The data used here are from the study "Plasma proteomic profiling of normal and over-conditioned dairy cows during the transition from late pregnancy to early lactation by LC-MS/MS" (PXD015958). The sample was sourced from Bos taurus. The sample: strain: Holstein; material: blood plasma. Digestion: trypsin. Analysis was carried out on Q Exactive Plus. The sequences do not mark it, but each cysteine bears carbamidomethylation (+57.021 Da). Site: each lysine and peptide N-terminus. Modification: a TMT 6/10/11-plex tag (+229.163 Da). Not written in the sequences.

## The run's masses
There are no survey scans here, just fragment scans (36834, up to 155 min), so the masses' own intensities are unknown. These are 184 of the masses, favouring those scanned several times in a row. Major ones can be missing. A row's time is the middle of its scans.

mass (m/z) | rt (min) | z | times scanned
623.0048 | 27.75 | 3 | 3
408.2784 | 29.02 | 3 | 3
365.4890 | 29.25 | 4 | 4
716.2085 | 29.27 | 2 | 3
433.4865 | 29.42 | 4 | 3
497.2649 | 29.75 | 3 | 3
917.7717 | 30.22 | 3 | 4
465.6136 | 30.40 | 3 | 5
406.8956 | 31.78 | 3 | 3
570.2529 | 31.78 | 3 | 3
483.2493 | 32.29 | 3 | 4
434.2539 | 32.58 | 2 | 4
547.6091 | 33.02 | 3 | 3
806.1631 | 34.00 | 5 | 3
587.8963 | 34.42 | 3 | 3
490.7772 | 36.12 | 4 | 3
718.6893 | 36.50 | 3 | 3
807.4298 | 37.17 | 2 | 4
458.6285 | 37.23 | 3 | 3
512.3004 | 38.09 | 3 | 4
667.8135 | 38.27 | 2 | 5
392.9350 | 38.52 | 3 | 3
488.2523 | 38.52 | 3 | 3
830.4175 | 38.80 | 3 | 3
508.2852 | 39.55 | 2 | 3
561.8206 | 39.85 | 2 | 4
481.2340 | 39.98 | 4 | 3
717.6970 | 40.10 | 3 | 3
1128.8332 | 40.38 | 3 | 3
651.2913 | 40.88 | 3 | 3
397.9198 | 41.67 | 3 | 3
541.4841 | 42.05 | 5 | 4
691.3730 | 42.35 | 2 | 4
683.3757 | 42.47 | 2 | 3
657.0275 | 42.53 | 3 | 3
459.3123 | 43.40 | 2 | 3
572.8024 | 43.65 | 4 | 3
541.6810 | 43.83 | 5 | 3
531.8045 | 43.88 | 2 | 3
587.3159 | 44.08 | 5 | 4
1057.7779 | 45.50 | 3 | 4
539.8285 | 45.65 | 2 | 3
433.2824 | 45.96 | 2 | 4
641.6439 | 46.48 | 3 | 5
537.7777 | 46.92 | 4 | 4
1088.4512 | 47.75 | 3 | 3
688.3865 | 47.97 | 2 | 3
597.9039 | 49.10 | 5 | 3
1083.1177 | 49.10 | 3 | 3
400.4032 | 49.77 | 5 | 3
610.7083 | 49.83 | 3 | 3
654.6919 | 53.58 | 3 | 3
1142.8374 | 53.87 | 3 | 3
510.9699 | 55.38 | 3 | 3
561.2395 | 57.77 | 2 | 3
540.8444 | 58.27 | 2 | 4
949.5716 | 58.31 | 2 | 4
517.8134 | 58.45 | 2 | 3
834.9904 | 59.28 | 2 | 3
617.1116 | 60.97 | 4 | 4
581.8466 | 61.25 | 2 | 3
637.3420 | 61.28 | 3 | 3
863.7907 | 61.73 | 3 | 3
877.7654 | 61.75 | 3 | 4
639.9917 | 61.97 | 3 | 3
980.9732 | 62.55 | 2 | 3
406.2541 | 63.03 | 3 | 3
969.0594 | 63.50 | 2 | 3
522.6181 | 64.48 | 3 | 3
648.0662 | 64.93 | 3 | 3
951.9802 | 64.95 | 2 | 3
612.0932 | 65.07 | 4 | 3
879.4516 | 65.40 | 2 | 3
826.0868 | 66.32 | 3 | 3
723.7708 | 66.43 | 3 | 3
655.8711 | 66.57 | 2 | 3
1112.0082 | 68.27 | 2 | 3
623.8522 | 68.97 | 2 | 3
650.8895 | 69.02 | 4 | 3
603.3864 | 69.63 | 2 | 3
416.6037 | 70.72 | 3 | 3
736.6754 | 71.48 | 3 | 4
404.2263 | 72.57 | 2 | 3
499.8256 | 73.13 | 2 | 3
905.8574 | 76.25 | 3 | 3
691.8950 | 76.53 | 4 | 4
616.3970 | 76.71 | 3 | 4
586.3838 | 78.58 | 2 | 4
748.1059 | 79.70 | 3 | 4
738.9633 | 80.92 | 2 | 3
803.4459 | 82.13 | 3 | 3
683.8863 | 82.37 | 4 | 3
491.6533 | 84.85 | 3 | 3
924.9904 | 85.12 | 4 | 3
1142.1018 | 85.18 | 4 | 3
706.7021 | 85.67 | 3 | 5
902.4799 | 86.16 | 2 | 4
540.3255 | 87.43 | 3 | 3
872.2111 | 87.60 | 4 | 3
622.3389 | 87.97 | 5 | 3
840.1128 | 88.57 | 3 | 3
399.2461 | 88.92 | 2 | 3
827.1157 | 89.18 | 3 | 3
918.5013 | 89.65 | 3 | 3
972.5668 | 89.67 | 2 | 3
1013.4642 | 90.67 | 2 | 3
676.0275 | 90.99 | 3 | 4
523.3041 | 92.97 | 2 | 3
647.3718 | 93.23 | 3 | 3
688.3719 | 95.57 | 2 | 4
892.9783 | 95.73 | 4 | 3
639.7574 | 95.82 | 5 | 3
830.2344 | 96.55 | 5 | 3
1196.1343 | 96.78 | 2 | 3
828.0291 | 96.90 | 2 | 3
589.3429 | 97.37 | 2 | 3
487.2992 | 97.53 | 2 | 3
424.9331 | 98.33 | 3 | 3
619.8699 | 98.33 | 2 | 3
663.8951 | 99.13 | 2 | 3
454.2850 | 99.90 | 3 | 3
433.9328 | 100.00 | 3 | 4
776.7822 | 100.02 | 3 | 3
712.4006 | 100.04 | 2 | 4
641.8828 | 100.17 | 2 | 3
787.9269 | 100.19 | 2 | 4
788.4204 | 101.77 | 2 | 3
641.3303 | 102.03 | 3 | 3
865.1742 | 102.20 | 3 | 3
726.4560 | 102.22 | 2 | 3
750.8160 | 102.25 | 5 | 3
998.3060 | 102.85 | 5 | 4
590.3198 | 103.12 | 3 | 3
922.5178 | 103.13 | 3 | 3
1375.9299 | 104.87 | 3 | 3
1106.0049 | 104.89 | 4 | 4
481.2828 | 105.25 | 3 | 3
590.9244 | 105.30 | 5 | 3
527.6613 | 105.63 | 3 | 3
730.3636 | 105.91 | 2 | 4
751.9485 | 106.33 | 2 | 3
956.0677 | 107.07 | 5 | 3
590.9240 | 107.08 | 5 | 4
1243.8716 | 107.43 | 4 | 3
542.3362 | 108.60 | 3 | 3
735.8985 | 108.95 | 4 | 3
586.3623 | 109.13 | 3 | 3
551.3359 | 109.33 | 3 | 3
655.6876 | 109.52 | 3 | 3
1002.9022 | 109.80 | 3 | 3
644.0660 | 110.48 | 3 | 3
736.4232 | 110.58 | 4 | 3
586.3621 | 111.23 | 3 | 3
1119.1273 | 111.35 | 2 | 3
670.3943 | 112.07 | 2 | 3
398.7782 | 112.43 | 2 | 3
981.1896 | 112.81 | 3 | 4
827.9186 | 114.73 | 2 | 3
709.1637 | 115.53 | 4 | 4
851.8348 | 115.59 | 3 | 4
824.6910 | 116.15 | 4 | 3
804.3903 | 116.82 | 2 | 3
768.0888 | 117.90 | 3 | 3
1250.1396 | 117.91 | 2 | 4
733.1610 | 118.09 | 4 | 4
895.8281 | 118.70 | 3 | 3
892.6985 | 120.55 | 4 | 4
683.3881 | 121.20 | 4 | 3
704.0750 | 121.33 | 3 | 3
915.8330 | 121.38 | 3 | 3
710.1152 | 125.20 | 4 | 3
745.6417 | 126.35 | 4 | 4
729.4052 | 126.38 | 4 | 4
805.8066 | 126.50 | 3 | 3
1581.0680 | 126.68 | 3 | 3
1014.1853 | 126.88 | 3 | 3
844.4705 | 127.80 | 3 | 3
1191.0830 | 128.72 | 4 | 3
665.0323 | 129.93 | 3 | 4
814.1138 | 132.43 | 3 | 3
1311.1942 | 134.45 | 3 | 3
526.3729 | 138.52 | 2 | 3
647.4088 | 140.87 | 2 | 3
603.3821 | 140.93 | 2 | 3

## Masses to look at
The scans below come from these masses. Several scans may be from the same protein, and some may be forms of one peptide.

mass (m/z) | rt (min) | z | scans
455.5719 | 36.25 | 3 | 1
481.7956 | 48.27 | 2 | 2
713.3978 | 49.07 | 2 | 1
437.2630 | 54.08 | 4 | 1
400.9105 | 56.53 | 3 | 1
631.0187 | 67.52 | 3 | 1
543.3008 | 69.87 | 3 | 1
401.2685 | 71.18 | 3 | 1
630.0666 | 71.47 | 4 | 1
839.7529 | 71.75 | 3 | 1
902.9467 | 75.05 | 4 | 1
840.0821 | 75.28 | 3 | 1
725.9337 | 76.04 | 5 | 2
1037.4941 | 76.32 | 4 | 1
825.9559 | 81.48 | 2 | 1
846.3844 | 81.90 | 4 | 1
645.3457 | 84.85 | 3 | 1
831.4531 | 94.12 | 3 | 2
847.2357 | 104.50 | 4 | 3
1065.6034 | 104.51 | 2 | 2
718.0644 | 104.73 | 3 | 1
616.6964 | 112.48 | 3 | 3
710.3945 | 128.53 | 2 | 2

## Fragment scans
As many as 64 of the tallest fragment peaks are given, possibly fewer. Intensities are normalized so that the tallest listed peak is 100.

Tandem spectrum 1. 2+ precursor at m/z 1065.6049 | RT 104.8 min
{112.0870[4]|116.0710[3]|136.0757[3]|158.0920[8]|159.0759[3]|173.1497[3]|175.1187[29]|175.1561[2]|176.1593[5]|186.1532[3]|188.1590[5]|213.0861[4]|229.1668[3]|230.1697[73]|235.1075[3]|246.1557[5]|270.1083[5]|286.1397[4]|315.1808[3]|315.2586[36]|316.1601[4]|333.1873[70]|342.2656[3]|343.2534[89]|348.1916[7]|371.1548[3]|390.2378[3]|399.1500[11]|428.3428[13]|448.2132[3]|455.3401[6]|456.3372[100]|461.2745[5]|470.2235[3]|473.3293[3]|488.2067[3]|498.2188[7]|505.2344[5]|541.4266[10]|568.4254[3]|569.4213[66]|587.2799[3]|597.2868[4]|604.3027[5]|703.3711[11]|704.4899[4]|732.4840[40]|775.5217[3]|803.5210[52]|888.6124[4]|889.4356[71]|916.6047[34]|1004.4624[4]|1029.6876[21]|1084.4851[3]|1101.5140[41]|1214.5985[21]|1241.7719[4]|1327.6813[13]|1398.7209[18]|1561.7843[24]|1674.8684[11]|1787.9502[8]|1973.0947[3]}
Interpreted peaks: y1 175.1187, y2 246.1557, y3 333.1873, y4 448.2132, y5 505.2344, y6 604.3027, y7 703.3711, y9 889.4356, y10 1004.4624, y11 1101.5140, y12 1214.5985, y13 1327.6813, y14 1398.7209, y15 1561.7843, y16 1674.8684, y17 1787.9502, b1 343.2534, b2 456.3372, b3 569.4213, b4 732.4840, b5 803.5210, b6 916.6047, b7 1029.6876, b9 1241.7719, y1-NH3 158.0920, y3-NH3 316.1601, y5-NH3 488.2067, y6-NH3 587.2799, y11-NH3 1084.4851, a1 315.2586, a2 428.3428, a3 541.4266, a4 704.4899, a5 775.5217, a6 888.6124, internal SA 159.0759, internal PD 213.0861, internal YA 235.1075, internal PDG 270.1083, internal GEV 286.1397, internal IYA 348.1916, internal LIY 390.2378, internal PDGE 399.1500, internal LIYA 461.2745, internal PDGEV 498.2188, internal PDGEVV 597.2868, imm R-NH3 112.0870, imm Y 136.0757, whole tag 230.1697
Peptide call: LLIYAILPDGEVVGDSAR, near certain
Protein: Alpha-2-macroglobulin (A2M, Q7SIH1)

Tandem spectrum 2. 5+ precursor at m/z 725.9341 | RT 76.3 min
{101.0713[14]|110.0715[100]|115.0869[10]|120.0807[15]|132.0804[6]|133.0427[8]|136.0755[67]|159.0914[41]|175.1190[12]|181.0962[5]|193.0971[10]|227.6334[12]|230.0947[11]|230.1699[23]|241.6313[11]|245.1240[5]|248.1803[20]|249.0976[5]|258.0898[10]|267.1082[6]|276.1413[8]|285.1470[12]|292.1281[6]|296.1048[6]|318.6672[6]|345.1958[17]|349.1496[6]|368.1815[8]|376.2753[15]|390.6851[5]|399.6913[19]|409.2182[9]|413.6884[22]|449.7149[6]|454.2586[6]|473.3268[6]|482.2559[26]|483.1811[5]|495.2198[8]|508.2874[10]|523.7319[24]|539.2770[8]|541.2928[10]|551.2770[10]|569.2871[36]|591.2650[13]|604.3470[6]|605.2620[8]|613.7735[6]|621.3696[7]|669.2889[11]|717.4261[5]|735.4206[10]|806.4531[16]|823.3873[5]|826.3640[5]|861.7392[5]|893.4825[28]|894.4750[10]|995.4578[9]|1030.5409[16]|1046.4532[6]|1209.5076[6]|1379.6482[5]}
Interpreted peaks: y1 175.1190, y3 409.2182, y4 508.2874, y5 621.3696, y6 735.4206, y7 806.4531, y8 893.4825, y9 1030.5409, y17^2 995.4578, b1 345.1958, b2 482.2559, b2^2 241.6313, b3 569.2871, b3^2 285.1470, b5 826.3640, b5^2 413.6884, b6^2 495.2198, b7 1046.4532, b7^2 523.7319, b8 1209.5076, b8^2 605.2620, b9^2 669.2889, y2-NH3 245.1240, y5-NH3 604.3470, b3-H2O 551.2770, b3-H2O^2 276.1413, a2 454.2586, a3 541.2928, internal PC-CO 230.0947, internal EH-H2O 249.0976, internal PC 258.0898, internal EH 267.1082, internal YQ 292.1281, internal GYQ 349.1496, internal SEEH 483.1811, imm Q 101.0713, imm H 110.0715, imm F 120.0807, imm C(cam) 133.0427, imm Y 136.0755, imm W 159.0914, whole tag 230.1699
Peptide call: DHSPCYGYQWLSEEHQDAYHSANLVFSR, near certain
Protein: Alpha-2-macroglobulin (A2M, Q7SIH1)

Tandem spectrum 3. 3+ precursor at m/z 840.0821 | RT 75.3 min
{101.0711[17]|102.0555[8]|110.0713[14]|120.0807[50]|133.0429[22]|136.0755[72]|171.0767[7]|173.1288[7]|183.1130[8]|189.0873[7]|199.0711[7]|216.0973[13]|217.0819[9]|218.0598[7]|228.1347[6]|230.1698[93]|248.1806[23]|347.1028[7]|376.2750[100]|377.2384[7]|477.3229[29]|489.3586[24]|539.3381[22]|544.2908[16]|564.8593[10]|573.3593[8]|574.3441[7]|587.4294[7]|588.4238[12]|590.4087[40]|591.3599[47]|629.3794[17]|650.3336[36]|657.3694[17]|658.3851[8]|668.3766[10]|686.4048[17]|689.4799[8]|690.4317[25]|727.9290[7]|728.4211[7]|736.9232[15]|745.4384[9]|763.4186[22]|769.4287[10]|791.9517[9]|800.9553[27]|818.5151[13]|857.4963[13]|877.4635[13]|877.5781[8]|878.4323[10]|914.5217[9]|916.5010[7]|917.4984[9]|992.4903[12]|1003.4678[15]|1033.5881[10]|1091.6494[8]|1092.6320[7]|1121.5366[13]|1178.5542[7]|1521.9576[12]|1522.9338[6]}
Interpreted peaks: y1 376.2750, y2 477.3229, y3 591.3599, y4 690.4317, y7 1033.5881, b1 377.2384, b4 650.3336, b5 763.4186, b6 877.4635, b7 992.4903, b8 1121.5366, b9 1178.5542, y3-H2O 573.3593, y3-NH3 574.3441, internal EGC 347.1028, imm Q 101.0711, imm E 102.0555, imm F 120.0807, imm C(cam) 133.0429, whole tag 230.1698
Peptide call: FSGELNN[Deamidated]EGCFSQQVNTK, very likely; alternatively FSGELN[Deamidated]NEGCFSQQVNTK, long shot
Same sequence; the site is what is uncertain.
Protein: Alpha-2-macroglobulin (A2M, Q7SIH1)

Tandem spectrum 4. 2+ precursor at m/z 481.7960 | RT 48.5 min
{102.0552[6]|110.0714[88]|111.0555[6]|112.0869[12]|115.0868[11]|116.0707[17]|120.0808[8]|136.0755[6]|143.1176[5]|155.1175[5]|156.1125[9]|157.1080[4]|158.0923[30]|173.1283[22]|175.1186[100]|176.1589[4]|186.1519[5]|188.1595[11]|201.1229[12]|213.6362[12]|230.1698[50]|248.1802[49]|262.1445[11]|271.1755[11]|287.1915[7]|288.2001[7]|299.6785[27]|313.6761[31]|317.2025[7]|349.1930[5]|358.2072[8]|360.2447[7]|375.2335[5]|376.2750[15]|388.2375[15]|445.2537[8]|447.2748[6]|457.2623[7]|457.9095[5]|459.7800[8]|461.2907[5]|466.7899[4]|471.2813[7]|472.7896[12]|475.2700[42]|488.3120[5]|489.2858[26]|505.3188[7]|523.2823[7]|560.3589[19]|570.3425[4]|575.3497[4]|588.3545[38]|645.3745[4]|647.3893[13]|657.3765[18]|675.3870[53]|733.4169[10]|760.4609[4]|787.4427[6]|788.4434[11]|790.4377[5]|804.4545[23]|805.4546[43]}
Interpreted peaks: y1 175.1186, y2 288.2001, y3 375.2335, y4 488.3120, y5 575.3497, b1 287.1915, b2 388.2375, b3 475.2700, b4 588.3545, b5 675.3870, y1-H2O 157.1080, y1-NH3 158.0923, y2-NH3 271.1755, y3-NH3 358.2072, b3-H2O 457.2623, b4-H2O 570.3425, b5-H2O 657.3765, a2 360.2447, a3 447.2748, a4 560.3589, a5 647.3893, precursor-H2O^2 472.7896, imm R-NH3 112.0869, whole tag 230.1698
Peptide call: GTSLSIR, near certain
Protein: Alpha-2-macroglobulin (A2M, Q7SIH1)

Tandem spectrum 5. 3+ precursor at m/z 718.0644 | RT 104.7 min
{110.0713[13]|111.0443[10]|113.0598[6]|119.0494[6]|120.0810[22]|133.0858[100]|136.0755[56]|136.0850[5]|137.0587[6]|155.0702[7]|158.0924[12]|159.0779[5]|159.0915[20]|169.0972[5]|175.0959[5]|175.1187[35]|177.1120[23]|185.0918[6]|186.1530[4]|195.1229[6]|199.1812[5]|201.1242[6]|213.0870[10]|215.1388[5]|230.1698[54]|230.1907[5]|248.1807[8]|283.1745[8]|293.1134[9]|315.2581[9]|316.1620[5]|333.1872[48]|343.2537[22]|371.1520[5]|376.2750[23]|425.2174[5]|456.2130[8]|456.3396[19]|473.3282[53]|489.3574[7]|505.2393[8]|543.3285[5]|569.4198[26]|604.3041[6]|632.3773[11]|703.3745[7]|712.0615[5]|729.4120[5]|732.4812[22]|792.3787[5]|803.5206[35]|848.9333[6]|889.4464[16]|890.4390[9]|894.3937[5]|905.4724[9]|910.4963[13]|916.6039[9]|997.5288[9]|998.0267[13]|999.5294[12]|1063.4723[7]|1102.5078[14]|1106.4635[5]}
Compared with scan 1, the neutral mass is about 21.98 Da heavier. Shared peaks include scan 1's b5, b6, y1, y3, y5, y6, y7 and y9.
Interpreted peaks: y1 175.1187, y3 333.1872, y5 505.2393, y6 604.3041, y7 703.3745, y9 889.4464, y15^2 792.3787, y16^2 848.9333, y17^2 905.4724, b1 343.2537, b2 456.3396, b3 569.4198, b4 732.4812, b5 803.5206, b6 916.6039, y1-NH3 158.0924, y3-NH3 316.1620, y11-NH3 1106.4635, a1 315.2581, precursor-H2O^3 712.0615, imm Y 136.0755, whole tag 230.1698
Peptide call: LLIYAILPDGEVVGDSAR + a sodium ion in place of a proton (+21.982 Da) (site open), very likely
Protein: Alpha-2-macroglobulin (A2M, Q7SIH1)

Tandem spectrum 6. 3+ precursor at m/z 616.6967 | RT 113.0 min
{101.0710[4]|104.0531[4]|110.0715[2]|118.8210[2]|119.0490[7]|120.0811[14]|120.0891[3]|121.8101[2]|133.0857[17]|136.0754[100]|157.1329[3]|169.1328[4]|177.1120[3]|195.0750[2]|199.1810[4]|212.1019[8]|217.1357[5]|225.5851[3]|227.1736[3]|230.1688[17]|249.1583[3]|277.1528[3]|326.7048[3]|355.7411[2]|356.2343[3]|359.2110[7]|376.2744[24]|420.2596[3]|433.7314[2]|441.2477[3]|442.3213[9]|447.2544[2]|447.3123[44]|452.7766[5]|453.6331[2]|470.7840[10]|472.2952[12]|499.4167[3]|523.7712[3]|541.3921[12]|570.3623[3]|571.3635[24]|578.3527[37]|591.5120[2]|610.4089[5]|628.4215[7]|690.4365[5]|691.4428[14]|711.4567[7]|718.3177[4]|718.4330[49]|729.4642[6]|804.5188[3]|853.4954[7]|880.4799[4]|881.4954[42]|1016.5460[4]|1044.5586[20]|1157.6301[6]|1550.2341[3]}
Interpreted peaks: y1 376.2744, y2 447.3123, y3 578.3527, y5 804.5188, b1 359.2110, b2 472.2952, b3 571.3635, b4 718.4330, b5 881.4954, b6 1044.5586, a4 690.4365, a5 853.4954, internal LI-CO 199.1810, internal LI 227.1736, internal YL-CO 249.1583, internal YL 277.1528, imm M 104.0531, imm F 120.0811, imm Y 136.0754, whole tag 230.1688
Peptide call: ELVFYYLIMAK, near certain
Protein: Alpha-2-macroglobulin (A2M, Q7SIH1)

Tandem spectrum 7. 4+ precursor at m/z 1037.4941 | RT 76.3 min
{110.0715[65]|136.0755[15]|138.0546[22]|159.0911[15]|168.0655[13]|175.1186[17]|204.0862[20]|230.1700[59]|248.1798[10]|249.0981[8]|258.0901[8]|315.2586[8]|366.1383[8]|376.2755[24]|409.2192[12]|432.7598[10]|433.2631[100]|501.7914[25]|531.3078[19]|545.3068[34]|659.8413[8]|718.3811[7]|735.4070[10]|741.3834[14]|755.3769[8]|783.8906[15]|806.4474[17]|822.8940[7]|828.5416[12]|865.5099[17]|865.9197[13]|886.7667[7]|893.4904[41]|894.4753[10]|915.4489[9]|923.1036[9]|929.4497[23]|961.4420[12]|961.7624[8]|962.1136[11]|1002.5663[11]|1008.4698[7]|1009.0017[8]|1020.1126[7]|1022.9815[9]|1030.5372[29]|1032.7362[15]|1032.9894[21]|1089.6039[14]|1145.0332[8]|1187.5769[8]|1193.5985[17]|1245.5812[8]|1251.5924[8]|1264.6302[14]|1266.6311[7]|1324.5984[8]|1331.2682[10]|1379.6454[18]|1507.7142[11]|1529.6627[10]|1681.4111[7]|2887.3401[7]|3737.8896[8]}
Interpreted peaks: y1 175.1186, y3 409.2192, y6 735.4070, y7 806.4474, y8 893.4904, y9 1030.5372, y10 1193.5985, y11 1264.6302, y12 1379.6454, y13 1507.7142, y14^2 822.8940, y19^2 1145.0332, b3 865.5099, b3^2 433.2631, b4 1002.5663, b4^2 501.7914, b5 1089.6039, b5^2 545.3068, b8^2 755.3769, b9^2 783.8906, b11^2 929.4497, b16^2 1251.5924, b18^3 923.1036, b19^3 961.4420, b29^3 1324.5984, y6-NH3 718.3811, precursor-H2O^4 1032.7362, precursor-NH3^4 1032.9894, internal PC 258.0901, imm H 110.0715, imm Y 136.0755, imm W 159.0911, whole tag 230.1700
Peptide call: YKDHSPCYGYQWLSEEHQDAYHSANLVFSR selected as M+1, very likely
Protein: Alpha-2-macroglobulin (A2M, Q7SIH1)

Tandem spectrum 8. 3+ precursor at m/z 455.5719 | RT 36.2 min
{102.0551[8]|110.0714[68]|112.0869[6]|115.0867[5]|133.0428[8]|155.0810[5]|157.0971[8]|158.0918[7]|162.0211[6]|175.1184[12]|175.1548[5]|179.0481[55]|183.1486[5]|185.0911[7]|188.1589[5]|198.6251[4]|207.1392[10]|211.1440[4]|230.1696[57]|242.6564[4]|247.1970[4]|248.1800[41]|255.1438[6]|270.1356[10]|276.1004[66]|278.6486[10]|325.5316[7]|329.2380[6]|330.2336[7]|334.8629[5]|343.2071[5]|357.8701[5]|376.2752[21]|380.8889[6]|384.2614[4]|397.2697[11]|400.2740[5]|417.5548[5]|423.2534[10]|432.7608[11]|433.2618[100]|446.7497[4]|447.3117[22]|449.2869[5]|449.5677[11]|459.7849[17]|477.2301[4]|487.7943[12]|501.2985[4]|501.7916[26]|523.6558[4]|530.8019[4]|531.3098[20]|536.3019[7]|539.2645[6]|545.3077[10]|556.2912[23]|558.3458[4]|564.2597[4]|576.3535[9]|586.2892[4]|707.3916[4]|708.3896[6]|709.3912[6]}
Interpreted peaks: y1 179.0481, y2 276.1004, b3^2 433.2618, b4^2 501.7916, b5^2 545.3077, b5-H2O^2 536.3019, precursor-H2O^3 449.5677, internal SP-CO 157.0971, internal SP 185.0911, imm H 110.0714, imm C(cam) 133.0428, whole tag 230.1696
Peptide call: YKDHSPC, very likely
Protein: Alpha-2-macroglobulin (A2M, Q7SIH1)

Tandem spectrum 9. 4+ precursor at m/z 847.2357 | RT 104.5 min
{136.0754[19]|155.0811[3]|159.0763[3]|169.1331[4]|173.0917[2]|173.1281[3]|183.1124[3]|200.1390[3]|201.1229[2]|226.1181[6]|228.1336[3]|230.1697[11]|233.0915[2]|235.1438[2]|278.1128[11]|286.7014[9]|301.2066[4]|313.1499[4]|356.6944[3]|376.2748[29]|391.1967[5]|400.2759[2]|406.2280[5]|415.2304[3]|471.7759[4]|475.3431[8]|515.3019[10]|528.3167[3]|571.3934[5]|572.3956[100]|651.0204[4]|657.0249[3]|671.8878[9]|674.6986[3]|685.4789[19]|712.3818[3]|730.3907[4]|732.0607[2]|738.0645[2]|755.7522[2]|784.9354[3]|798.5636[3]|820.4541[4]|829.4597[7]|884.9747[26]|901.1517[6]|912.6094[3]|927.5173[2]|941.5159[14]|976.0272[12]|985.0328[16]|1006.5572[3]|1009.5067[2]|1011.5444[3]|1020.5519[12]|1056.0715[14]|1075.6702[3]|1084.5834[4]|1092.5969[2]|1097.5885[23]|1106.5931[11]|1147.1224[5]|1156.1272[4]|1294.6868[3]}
Interpreted peaks: y1 376.2748, y2 475.3431, y3 572.3956, y3^2 286.7014, y4 685.4789, y5 798.5636, y6 912.6094, y7 1075.6702, b1 301.2066, b2 400.2759, b3 515.3019, b5 730.3907, b6 829.4597, b10^2 671.8878, b12^2 784.9354, b13^2 820.4541, b14^2 884.9747, b15^2 941.5159, b16^2 985.0328, b17^2 1020.5519, b18^2 1056.0715, b19^2 1106.5931, b20^2 1156.1272, b22^2 1294.6868, b5-H2O 712.3818, b16-H2O^2 976.0272, b17-H2O^2 1011.5444, b19-H2O^2 1097.5885, b20-H2O^2 1147.1224, internal AT-H2O 155.0811, internal SA 159.0763, internal AT 173.0917, internal LS-CO 173.1281, internal LS-H2O 183.1124, internal NL-CO 200.1390, internal LS 201.1229, internal NL 228.1336, internal YN 278.1128, internal YNL 391.1967, imm Y 136.0754, whole tag 230.1697
Peptide call: AVDQSVLLMRPEAELSAATVYNLLPVK, near certain
Protein: Alpha-2-macroglobulin (A2M, Q7SIH1)

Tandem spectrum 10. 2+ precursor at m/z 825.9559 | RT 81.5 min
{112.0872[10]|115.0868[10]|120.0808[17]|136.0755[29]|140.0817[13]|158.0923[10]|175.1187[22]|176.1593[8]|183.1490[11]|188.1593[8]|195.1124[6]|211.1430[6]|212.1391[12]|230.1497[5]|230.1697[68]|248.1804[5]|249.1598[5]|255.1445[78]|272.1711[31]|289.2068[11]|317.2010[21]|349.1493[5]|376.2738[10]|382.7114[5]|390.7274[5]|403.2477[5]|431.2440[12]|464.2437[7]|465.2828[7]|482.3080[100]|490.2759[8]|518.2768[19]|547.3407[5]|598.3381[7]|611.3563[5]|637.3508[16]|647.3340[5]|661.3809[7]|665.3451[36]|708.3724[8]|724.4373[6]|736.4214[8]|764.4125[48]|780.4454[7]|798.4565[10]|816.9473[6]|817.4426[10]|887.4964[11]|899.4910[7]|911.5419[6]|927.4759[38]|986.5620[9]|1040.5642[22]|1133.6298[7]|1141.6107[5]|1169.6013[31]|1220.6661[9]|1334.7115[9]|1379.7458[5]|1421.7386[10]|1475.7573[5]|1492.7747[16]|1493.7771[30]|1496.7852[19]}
Interpreted peaks: y1 175.1187, y2 272.1711, y4 482.3080, y5 611.3563, y6 724.4373, y7 887.4964, y8 986.5620, y9 1133.6298, y10 1220.6661, y11 1334.7115, b1 317.2010, b2 431.2440, b3 518.2768, b4 665.3451, b5 764.4125, b6 927.4759, b7 1040.5642, b8 1169.6013, b10 1379.7458, y1-NH3 158.0923, y2-NH3 255.1445, y4-NH3 465.2828, b4-H2O 647.3340, a1 289.2068, a2 403.2477, a4 637.3508, a5 736.4214, a8 1141.6107, precursor-H2O^2 816.9473, precursor-NH3^2 817.4426, internal PL-CO 183.1490, internal PL 211.1430, internal NSF 349.1493, imm R-NH3 112.0872, imm F 120.0808, imm Y 136.0755, whole tag 230.1697
Peptide call: SNSFVYLEPLPR, near certain
Protein: Alpha-2-macroglobulin (A2M, Q7SIH1)
Probable second peptide in the scan: SPPSVTLFPPSTEELNGNK (3+, m/z 824.78): y1 376.2738, y3 547.3407, b4 598.3381, y4 661.3809, b6 798.4565, b7 911.5419

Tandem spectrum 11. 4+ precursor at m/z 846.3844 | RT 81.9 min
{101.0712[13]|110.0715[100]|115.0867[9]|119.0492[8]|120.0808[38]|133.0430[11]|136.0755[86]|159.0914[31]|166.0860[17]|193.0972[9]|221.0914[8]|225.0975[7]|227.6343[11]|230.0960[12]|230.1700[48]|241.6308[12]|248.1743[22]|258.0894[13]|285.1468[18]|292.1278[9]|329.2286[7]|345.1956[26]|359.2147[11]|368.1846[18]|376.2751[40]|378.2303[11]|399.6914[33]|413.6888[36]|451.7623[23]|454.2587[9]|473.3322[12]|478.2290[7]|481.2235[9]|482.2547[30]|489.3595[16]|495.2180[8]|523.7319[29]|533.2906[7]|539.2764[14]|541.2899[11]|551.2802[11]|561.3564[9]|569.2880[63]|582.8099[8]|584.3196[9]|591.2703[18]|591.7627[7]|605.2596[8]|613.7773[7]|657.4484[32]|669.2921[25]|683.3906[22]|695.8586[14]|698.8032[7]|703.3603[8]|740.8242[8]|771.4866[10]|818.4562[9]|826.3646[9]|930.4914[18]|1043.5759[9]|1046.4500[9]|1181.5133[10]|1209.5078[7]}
Compared with scan 2, this peptide measures about 243.13 Da lighter. The peaks in common include that scan's b5, b5^2, b6^2, b7, b7^2, b8, b8^2 and b9^2.
Interpreted peaks: y1 166.0860, b1 345.1956, b2 482.2547, b2^2 241.6308, b3 569.2880, b3^2 285.1468, b5 826.3646, b5^2 413.6888, b6^2 495.2180, b7 1046.4500, b7^2 523.7319, b8 1209.5078, b8^2 605.2596, b9^2 669.2921, b17^2 1181.5133, b3-H2O 551.2802, a2 454.2587, a3 541.2899, internal YG-CO 193.0972, internal YG 221.0914, internal HS 225.0975, internal PC-CO 230.0960, internal PC 258.0894, internal YQ 292.1278, imm Q 101.0712, imm H 110.0715, imm F 120.0808, imm C(cam) 133.0430, imm Y 136.0755, imm W 159.0914, whole tag 230.1700
Peptide call: DHSPCYGYQWLSEEHQDAYHSANLVF, very likely
Protein: Alpha-2-macroglobulin (A2M, Q7SIH1)

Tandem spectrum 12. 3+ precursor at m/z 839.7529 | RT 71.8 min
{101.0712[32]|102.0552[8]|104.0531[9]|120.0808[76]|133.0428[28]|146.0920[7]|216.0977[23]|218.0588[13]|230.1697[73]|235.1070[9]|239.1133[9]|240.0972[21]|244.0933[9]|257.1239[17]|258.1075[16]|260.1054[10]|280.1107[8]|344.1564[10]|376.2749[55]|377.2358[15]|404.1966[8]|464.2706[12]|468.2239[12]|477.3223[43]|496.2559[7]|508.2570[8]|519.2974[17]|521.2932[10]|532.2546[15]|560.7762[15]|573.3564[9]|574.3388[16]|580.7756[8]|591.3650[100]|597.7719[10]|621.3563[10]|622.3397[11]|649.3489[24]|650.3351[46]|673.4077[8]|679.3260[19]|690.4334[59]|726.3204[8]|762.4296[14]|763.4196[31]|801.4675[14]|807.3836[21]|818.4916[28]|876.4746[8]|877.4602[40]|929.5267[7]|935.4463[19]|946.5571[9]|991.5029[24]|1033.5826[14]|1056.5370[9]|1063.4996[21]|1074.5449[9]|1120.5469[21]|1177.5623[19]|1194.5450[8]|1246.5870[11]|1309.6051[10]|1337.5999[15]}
Against scan 3, this peptide measures about 0.99 Da lighter. The peaks in common include that scan's b4, b5, b6, y1, y2, y3, y4 and y7. Shifted by that mass: scan 3's b7 to 991.5029, b8 to 1120.5469, b9 to 1177.5623.
Interpreted peaks: y1 376.2749, y2 477.3223, y3 591.3650, y4 690.4334, y5 818.4916, y6 946.5571, y7 1033.5826, b1 377.2358, b2 464.2706, b3 521.2932, b4 650.3351, b5 763.4196, b6 877.4602, b7 991.5029, b8 1120.5469, b9 1177.5623, b10 1337.5999, y3-H2O 573.3564, y3-NH3 574.3388, y4-NH3 673.4077, y5-NH3 801.4675, y6-NH3 929.5267, a4 622.3397, a10 1309.6051, internal SQ 216.0977, internal GC 218.0588, internal FS 235.1070, internal NE 244.0933, internal QQ 257.1239, internal SQQ 344.1564, imm Q 101.0712, imm E 102.0552, imm F 120.0808, imm C(cam) 133.0428, whole tag 230.1697
Peptide call: FSGELNNEGCFSQQVNTK, near certain
Protein: Alpha-2-macroglobulin (A2M, Q7SIH1)

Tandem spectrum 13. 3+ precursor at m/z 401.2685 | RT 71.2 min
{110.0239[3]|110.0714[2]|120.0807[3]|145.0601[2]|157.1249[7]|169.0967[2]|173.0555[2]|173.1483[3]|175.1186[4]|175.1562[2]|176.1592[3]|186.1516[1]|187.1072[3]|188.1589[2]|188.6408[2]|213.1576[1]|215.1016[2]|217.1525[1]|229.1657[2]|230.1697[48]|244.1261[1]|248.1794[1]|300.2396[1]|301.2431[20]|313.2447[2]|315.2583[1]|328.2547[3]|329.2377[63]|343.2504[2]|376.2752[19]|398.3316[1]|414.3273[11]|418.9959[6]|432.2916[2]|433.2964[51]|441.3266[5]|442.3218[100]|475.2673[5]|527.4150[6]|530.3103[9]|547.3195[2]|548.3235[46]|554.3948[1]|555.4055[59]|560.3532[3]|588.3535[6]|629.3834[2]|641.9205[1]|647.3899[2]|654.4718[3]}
Interpreted peaks: y1 376.2752, y1^2 188.6408, y2 433.2964, y2^2 217.1525, y3 548.3235, y4 647.3899, b1 329.2377, b2 442.3218, b3 555.4055, b4 654.4718, y3-H2O 530.3103, y4-H2O 629.3834, a1 301.2431, a2 414.3273, a3 527.4150, internal DG-CO 145.0601, internal DG 173.0555, internal VD-CO 187.1072, internal LV 213.1576, internal VD 215.1016, whole tag 230.1697
Peptide call: VLLVDGK, near certain
Protein: Alpha-2-macroglobulin (A2M, Q7SIH1)

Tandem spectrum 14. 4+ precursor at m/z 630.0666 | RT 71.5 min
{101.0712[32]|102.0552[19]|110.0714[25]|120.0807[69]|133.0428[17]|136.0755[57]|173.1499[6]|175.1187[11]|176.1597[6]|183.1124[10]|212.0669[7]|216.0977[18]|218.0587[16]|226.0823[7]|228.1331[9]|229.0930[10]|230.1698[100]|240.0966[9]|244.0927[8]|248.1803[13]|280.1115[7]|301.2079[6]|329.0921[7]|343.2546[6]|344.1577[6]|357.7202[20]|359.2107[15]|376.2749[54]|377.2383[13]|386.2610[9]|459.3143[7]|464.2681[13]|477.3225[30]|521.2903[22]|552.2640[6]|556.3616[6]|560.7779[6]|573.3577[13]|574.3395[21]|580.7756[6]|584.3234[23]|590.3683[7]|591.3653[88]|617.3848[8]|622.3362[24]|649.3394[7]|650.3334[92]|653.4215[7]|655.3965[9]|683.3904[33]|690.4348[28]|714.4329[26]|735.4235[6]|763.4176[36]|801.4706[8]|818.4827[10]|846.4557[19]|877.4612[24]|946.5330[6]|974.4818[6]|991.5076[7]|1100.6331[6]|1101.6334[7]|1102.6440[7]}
Same neutral mass as scan 12, at another charge and at about the same time. Shared peaks include scan 12's b4, b5, b6, b7, y1, y2, y3 and y4.
Interpreted peaks: y1 376.2749, y2 477.3225, y3 591.3653, y4 690.4348, b1 377.2383, b2 464.2681, b3 521.2903, b4 650.3334, b5 763.4176, b6 877.4612, b7 991.5076, y2-H2O 459.3143, y3-H2O 573.3577, y3-NH3 574.3395, y5-NH3 801.4706, b7-NH3 974.4818, a4 622.3362, a5 735.4235, internal SQ 216.0977, internal GC 218.0587, internal NE-H2O 226.0823, internal LN 228.1331, internal NN 229.0930, internal NE 244.0927, internal SQQ 344.1577, imm Q 101.0712, imm E 102.0552, imm F 120.0807, imm C(cam) 133.0428, whole tag 230.1698
Peptide call: FSGELNNEGCFSQQVNTK, near certain
Protein: Alpha-2-macroglobulin (A2M, Q7SIH1)

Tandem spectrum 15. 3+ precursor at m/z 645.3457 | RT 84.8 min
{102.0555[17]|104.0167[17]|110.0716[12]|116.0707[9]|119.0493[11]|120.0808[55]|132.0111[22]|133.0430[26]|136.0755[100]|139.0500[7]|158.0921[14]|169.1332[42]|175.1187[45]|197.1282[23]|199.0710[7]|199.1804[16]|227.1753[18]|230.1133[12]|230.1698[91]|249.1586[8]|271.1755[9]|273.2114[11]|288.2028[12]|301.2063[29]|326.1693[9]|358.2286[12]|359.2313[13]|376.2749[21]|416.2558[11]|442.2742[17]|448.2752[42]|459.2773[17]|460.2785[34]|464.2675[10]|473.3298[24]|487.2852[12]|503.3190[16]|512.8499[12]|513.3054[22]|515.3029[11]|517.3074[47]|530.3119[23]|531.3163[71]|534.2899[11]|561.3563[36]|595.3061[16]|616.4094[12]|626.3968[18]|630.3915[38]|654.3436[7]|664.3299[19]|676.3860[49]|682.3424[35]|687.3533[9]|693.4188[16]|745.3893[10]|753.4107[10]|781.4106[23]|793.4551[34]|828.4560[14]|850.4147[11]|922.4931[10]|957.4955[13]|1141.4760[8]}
Interpreted peaks: y1 175.1187, y4 442.2742, y5 513.3054, y6 626.3968, y8 828.4560, y9 957.4955, b2 464.2675, b3 595.3061, b4 682.3424, b5 781.4106, y1-NH3 158.0921, b4-H2O 664.3299, a4 654.3436, a5 753.4107, internal PVE 326.1693, imm E 102.0555, imm F 120.0808, whole tag 230.1698
Peptide call: FSMSVPVESDIAPVAR, near certain
Protein: Alpha-2-macroglobulin (A2M, Q7SIH1)

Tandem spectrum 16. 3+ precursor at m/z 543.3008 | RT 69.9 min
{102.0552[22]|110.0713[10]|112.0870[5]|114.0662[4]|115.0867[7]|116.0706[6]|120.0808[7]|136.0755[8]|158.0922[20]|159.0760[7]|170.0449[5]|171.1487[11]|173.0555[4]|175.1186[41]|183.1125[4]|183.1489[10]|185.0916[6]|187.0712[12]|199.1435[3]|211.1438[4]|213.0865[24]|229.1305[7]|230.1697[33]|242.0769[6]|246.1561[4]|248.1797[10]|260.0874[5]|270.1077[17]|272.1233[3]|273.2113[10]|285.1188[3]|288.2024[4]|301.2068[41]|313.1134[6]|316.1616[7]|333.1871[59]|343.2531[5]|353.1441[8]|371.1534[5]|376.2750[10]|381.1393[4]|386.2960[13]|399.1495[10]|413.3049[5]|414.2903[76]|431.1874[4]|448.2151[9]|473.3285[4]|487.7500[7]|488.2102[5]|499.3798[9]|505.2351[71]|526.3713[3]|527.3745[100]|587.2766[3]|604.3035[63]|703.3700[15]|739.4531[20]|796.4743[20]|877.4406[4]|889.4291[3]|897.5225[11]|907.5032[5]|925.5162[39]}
Relative to scan 1, this peptide measures about 502.31 Da lighter. Shared peaks include that scan's y1, y2, y3, y4, y5, y6, y7 and y9. Moved by the same mass: that scan's b5 to 301.2068 (b1 here), b6 to 414.2903 (b2 here), b7 to 527.3745 (b3 here), b9 to 739.4531 (b5 here).
Interpreted peaks: y1 175.1186, y2 246.1561, y3 333.1871, y4 448.2151, y5 505.2351, y6 604.3035, y7 703.3700, y9 889.4291, b1 301.2068, b2 414.2903, b3 527.3745, b5 739.4531, b6 796.4743, b7 925.5162, y1-NH3 158.0922, y2-NH3 229.1305, y3-NH3 316.1616, y4-NH3 431.1874, y5-NH3 488.2102, y6-NH3 587.2766, b7-H2O 907.5032, a1 273.2113, a2 386.2960, a3 499.3798, a7 897.5225, internal SA 159.0760, internal VV-CO 171.1487, internal DG 173.0555, internal LP-CO 183.1489, internal PD-CO 185.0916, internal GE 187.0712, internal VV 199.1435, internal LP 211.1438, internal PD 213.0865, internal GDS-H2O 242.0769, internal GDS 260.0874, internal PDG 270.1077, internal VGD 272.1233, internal PDGE 399.1495, imm E 102.0552, imm R-NH3 112.0870, whole tag 230.1697
Peptide call: AILPDGEVVGDSAR, near certain
Protein: Alpha-2-macroglobulin (A2M, Q7SIH1)

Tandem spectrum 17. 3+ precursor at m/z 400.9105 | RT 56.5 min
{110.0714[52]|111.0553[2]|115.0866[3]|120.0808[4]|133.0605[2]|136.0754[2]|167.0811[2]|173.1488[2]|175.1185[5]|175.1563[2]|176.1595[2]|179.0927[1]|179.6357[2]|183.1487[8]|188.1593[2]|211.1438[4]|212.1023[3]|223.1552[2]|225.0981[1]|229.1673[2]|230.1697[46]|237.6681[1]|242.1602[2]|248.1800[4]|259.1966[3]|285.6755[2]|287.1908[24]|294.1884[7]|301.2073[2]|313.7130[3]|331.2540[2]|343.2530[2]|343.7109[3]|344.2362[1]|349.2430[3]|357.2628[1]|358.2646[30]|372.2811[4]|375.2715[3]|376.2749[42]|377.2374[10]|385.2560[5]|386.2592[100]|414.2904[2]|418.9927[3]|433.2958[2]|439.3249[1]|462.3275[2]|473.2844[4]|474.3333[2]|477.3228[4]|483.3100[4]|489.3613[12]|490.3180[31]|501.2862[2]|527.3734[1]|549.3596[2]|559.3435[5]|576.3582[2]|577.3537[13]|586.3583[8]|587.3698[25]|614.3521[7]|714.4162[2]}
Interpreted peaks: y1 376.2749, y2 490.3180, y3 587.3698, y3^2 294.1884, b1 287.1908, b2 386.2592, b3 483.3100, b4 614.3521, y3-NH3^2 285.6755, a1 259.1966, a2 358.2646, a4 586.3583, internal PN 212.1023, whole tag 230.1697
Peptide call: GVPMPNK, near certain
Protein: Alpha-2-macroglobulin (A2M, Q7SIH1)

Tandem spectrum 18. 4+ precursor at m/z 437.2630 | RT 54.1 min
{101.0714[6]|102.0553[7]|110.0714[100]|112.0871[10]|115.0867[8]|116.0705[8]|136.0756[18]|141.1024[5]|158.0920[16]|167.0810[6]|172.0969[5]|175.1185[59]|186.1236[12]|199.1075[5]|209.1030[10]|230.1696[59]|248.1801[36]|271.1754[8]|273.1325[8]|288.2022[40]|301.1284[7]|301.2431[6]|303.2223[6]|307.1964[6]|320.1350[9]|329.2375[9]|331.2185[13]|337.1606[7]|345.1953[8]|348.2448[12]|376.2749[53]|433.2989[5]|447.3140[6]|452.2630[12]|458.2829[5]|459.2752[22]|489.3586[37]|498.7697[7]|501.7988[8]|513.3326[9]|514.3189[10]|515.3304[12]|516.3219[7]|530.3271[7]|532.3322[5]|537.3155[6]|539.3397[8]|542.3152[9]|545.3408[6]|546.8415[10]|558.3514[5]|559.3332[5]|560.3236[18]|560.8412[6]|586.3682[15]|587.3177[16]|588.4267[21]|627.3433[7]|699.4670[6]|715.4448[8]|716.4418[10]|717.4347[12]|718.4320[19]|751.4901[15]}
Interpreted peaks: y1 376.2749, y2 489.3586, y3 588.4267, y4 751.4901, b1 331.2185, b2 459.2752, b3 560.3236, b3-H2O 542.3152, a1 303.2223, a3 532.3322, internal QAH 337.1606, imm Q 101.0714, imm H 110.0714, imm Y 136.0756, whole tag 230.1696
Peptide call: TQTVQAHYVLK, near certain
Protein: Alpha-2-macroglobulin (A2M, Q7SIH1)

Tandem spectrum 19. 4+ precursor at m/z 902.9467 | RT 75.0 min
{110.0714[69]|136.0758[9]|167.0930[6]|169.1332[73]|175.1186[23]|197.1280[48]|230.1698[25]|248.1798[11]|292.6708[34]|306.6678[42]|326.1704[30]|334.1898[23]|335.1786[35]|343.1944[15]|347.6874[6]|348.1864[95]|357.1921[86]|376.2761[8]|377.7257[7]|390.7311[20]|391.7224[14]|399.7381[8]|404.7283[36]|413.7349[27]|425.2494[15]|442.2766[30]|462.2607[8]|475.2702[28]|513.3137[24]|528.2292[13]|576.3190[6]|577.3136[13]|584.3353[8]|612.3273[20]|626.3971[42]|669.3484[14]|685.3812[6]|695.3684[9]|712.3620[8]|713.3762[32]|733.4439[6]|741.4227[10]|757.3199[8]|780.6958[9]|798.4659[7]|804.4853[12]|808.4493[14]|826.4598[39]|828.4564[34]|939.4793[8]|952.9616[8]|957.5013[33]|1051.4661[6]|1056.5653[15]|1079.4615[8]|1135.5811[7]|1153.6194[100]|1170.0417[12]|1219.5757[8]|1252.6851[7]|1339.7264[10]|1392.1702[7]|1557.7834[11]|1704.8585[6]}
Relative to scan 15, this peptide measures about 1674.74 Da heavier. Recurring here: that scan's y1, y4, y5, y6, y8 and y9.
Interpreted peaks: y1 175.1186, y4 442.2766, y5 513.3137, y6 626.3971, y7 741.4227, y8 828.4564, y9 957.5013, y10 1056.5653, y11 1153.6194, y11^2 577.3136, y12 1252.6851, y13 1339.7264, y15 1557.7834, y16 1704.8585, y26^2 1392.1702, b3 475.2702, b4 612.3273, b4^2 306.6678, b5 713.3762, b5^2 357.1921, b6 826.4598, b6^2 413.7349, b7^2 462.2607, b9^2 576.3190, b16^2 952.9616, y4-NH3 425.2494, y9-H2O 939.4793, b5-H2O 695.3684, b5-H2O^2 348.1864, b6-H2O 808.4493, b6-H2O^2 404.7283, b20-H2O^2 1170.0417, b21-H2O^2 1219.5757, a4 584.3353, a5 685.3812, a6 798.4659, internal PV-CO 169.1332, internal PV 197.1280, internal PVE 326.1704, internal PVESD 528.2292, imm H 110.0714, whole tag 230.1698
Peptide call: SGTHTLPVEQGDMQGHFSMSVPVESDIAPVAR, near certain
Protein: Alpha-2-macroglobulin (A2M, Q7SIH1)

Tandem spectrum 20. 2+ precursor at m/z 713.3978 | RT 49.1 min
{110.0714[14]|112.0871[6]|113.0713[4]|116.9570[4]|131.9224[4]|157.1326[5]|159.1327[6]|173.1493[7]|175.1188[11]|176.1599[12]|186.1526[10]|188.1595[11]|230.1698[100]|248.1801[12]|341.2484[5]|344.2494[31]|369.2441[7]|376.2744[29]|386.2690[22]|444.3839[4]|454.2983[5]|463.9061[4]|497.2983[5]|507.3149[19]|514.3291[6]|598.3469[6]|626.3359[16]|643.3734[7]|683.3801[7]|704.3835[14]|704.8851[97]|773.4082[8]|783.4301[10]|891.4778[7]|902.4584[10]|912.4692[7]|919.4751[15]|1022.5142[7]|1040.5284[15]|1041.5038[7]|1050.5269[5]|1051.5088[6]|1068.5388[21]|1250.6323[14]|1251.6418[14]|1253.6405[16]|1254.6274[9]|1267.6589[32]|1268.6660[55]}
Interpreted peaks: y1 376.2744, y2 507.3149, y4 783.4301, y5 912.4692, y6 1040.5284, b1 386.2690, b2 514.3291, b3 643.3734, b5 919.4751, b6 1050.5269, y6-H2O 1022.5142, b2-NH3 497.2983, b3-NH3 626.3359, b4-NH3 773.4082, b5-NH3 902.4584, precursor-H2O^2 704.3835, precursor-NH3^2 704.8851, imm R-NH3 112.0871, whole tag 230.1698
Peptide call: RQEFEMK, near certain
Protein: Alpha-2-macroglobulin (A2M, Q7SIH1)

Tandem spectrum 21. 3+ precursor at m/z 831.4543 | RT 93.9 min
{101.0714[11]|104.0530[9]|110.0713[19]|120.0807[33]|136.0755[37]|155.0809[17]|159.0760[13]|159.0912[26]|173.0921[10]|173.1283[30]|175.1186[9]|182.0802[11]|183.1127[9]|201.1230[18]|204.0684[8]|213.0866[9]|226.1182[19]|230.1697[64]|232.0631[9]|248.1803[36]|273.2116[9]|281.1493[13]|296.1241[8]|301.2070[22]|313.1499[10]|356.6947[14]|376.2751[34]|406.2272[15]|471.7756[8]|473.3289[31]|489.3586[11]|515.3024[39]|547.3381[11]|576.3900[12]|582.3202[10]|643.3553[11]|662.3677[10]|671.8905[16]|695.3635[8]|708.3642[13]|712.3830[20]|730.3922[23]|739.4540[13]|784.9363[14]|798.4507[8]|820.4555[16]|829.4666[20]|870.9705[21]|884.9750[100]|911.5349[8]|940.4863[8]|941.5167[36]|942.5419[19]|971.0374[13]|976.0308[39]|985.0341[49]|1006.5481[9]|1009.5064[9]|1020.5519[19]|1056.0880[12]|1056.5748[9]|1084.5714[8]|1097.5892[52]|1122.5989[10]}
Compared with scan 9, this peptide measures about 893.57 Da lighter. Shared peaks include that scan's b6, b10^2, b12^2, b13^2, b14^2, b15^2, b16^2 and b17^2.
Interpreted peaks: y1 182.0802, y2 281.1493, b1 301.2070, b3 515.3024, b4 643.3553, b5 730.3922, b6 829.4666, b7 942.5419, b10^2 671.8905, b12^2 784.9363, b13^2 820.4555, b14^2 884.9750, b15^2 941.5167, b16^2 985.0341, b17^2 1020.5519, b5-H2O 712.3830, b16-H2O^2 976.0308, b19-H2O^2 1097.5892, a1 273.2116, internal AT-H2O 155.0809, internal SA 159.0760, internal AT 173.0921, internal LS-CO 173.1283, internal LS-H2O 183.1127, internal LS 201.1230, imm Q 101.0714, imm M 104.0530, imm Y 136.0755, whole tag 230.1697
Peptide call: AVDQSVLLMRPEAELSAATVY, very likely
Protein: Alpha-2-macroglobulin (A2M, Q7SIH1)

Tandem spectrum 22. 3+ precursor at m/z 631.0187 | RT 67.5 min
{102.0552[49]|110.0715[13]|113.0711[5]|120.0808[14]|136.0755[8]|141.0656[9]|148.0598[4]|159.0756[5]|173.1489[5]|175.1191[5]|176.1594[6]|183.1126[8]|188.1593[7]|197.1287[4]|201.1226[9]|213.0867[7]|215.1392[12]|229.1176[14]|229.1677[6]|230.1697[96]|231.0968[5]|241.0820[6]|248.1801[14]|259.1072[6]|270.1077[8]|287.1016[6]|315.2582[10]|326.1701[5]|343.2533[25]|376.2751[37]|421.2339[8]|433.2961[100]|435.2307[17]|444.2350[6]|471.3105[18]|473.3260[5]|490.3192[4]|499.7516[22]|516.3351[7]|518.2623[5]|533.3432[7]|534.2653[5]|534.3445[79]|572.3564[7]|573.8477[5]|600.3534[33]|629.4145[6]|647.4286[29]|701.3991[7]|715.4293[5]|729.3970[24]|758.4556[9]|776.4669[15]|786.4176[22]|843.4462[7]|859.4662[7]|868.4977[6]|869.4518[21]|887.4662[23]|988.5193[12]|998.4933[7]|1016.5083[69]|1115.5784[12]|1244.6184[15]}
Interpreted peaks: y1 376.2751, y2 433.2961, y3 534.3445, y4 647.4286, y5 776.4669, b1 343.2533, b2 471.3105, b3 600.3534, b4 729.3970, b5 786.4176, b6 887.4662, b7 1016.5083, b8 1115.5784, b9 1244.6184, y3-H2O 516.3351, y4-H2O 629.4145, y5-H2O 758.4556, b6-H2O 869.4518, b7-H2O 998.4933, a1 315.2582, a3 572.3564, a4 701.3991, a6 859.4662, a7 988.5193, internal GT-H2O 141.0656, internal GT 159.0756, internal LT-H2O 197.1287, internal EV-CO 201.1226, internal TE-H2O 213.0867, internal LT 215.1392, internal EV 229.1176, internal TE 231.0968, imm E 102.0552, whole tag 230.1697
Peptide call: IQEEGTEVELTGK, near certain
Protein: Alpha-2-macroglobulin (A2M, Q7SIH1)

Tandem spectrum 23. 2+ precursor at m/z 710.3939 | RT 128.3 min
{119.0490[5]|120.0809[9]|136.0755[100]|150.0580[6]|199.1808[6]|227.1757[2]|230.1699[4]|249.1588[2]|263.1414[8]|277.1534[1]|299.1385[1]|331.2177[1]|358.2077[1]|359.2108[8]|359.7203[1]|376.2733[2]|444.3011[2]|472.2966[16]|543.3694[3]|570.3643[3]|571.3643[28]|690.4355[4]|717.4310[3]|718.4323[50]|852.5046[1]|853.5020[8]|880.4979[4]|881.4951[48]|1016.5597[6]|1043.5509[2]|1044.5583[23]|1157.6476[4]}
Against scan 6, the neutral mass is about 428.30 Da lighter. Recurring here: that scan's b1, b2, b3, b4, b5 and b6. Moved by the same mass: scan 6's y3 to 150.0580 (y1 here).
Interpreted peaks: y1 150.0580, y2 263.1414, b1 359.2108, b2 472.2966, b3 571.3643, b4 718.4323, b5 881.4951, b6 1044.5583, b7 1157.6476, a1 331.2177, a2 444.3011, a3 543.3694, a4 690.4355, a5 853.5020, a6 1016.5597, internal LI-CO 199.1808, internal LI 227.1757, internal YL-CO 249.1588, internal YL 277.1534, imm F 120.0809, imm Y 136.0755, whole tag 230.1699
Peptide call: ELVFYYLIM, near certain
Protein: Alpha-2-macroglobulin (A2M, Q7SIH1)

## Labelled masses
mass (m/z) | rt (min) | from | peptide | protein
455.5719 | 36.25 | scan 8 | YKDHSPC | A2M
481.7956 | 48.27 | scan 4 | GTSLSIR | A2M
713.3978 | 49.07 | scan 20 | RQEFEMK | A2M
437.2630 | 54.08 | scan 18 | TQTVQAHYVLK | A2M
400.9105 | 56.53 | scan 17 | GVPMPNK | A2M
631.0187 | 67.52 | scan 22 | IQEEGTEVELTGK | A2M
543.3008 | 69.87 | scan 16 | AILPDGEVVGDSAR | A2M
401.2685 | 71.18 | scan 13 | VLLVDGK | A2M
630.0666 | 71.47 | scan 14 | FSGELNNEGCFSQQVNTK | A2M
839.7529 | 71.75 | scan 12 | FSGELNNEGCFSQQVNTK | A2M
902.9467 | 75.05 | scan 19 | SGTHTLPVEQGDMQGHFSMSVPVESDIAPVAR | A2M
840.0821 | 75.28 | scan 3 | FSGELNN[Deamidated]EGCFSQQVNTK (site uncertain) | A2M
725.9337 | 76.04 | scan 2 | DHSPCYGYQWLSEEHQDAYHSANLVFSR | A2M
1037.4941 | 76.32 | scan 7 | YKDHSPCYGYQWLSEEHQDAYHSANLVFSR selected as M+1 | A2M
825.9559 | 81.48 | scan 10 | SNSFVYLEPLPR | A2M
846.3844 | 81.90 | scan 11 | DHSPCYGYQWLSEEHQDAYHSANLVF | A2M
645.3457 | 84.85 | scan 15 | FSMSVPVESDIAPVAR | A2M
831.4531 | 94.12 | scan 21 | AVDQSVLLMRPEAELSAATVY | A2M
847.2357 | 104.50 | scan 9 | AVDQSVLLMRPEAELSAATVYNLLPVK | A2M
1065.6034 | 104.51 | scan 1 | LLIYAILPDGEVVGDSAR | A2M
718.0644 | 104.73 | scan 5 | LLIYAILPDGEVVGDSAR with a sodium ion in place of a proton (+21.982 Da) (unlocalised) | A2M
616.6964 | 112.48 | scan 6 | ELVFYYLIMAK | A2M
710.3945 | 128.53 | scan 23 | ELVFYYLIM | A2M

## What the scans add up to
- Scans 1, 2, 3, 4, 5, 6, 7, 8, 9, 10, 11, 12, 13, 14, 15, 16, 17, 18, 19, 20, 21, 22 and 23: 20 peptides of Alpha-2-macroglobulin (A2M, Q7SIH1). These scans cover residues 290-307, 313-319, 326-338, 369-382, 416-422, 425-466, 473-483, 492-502, 508-557 and 599-625 of its 1510 residues.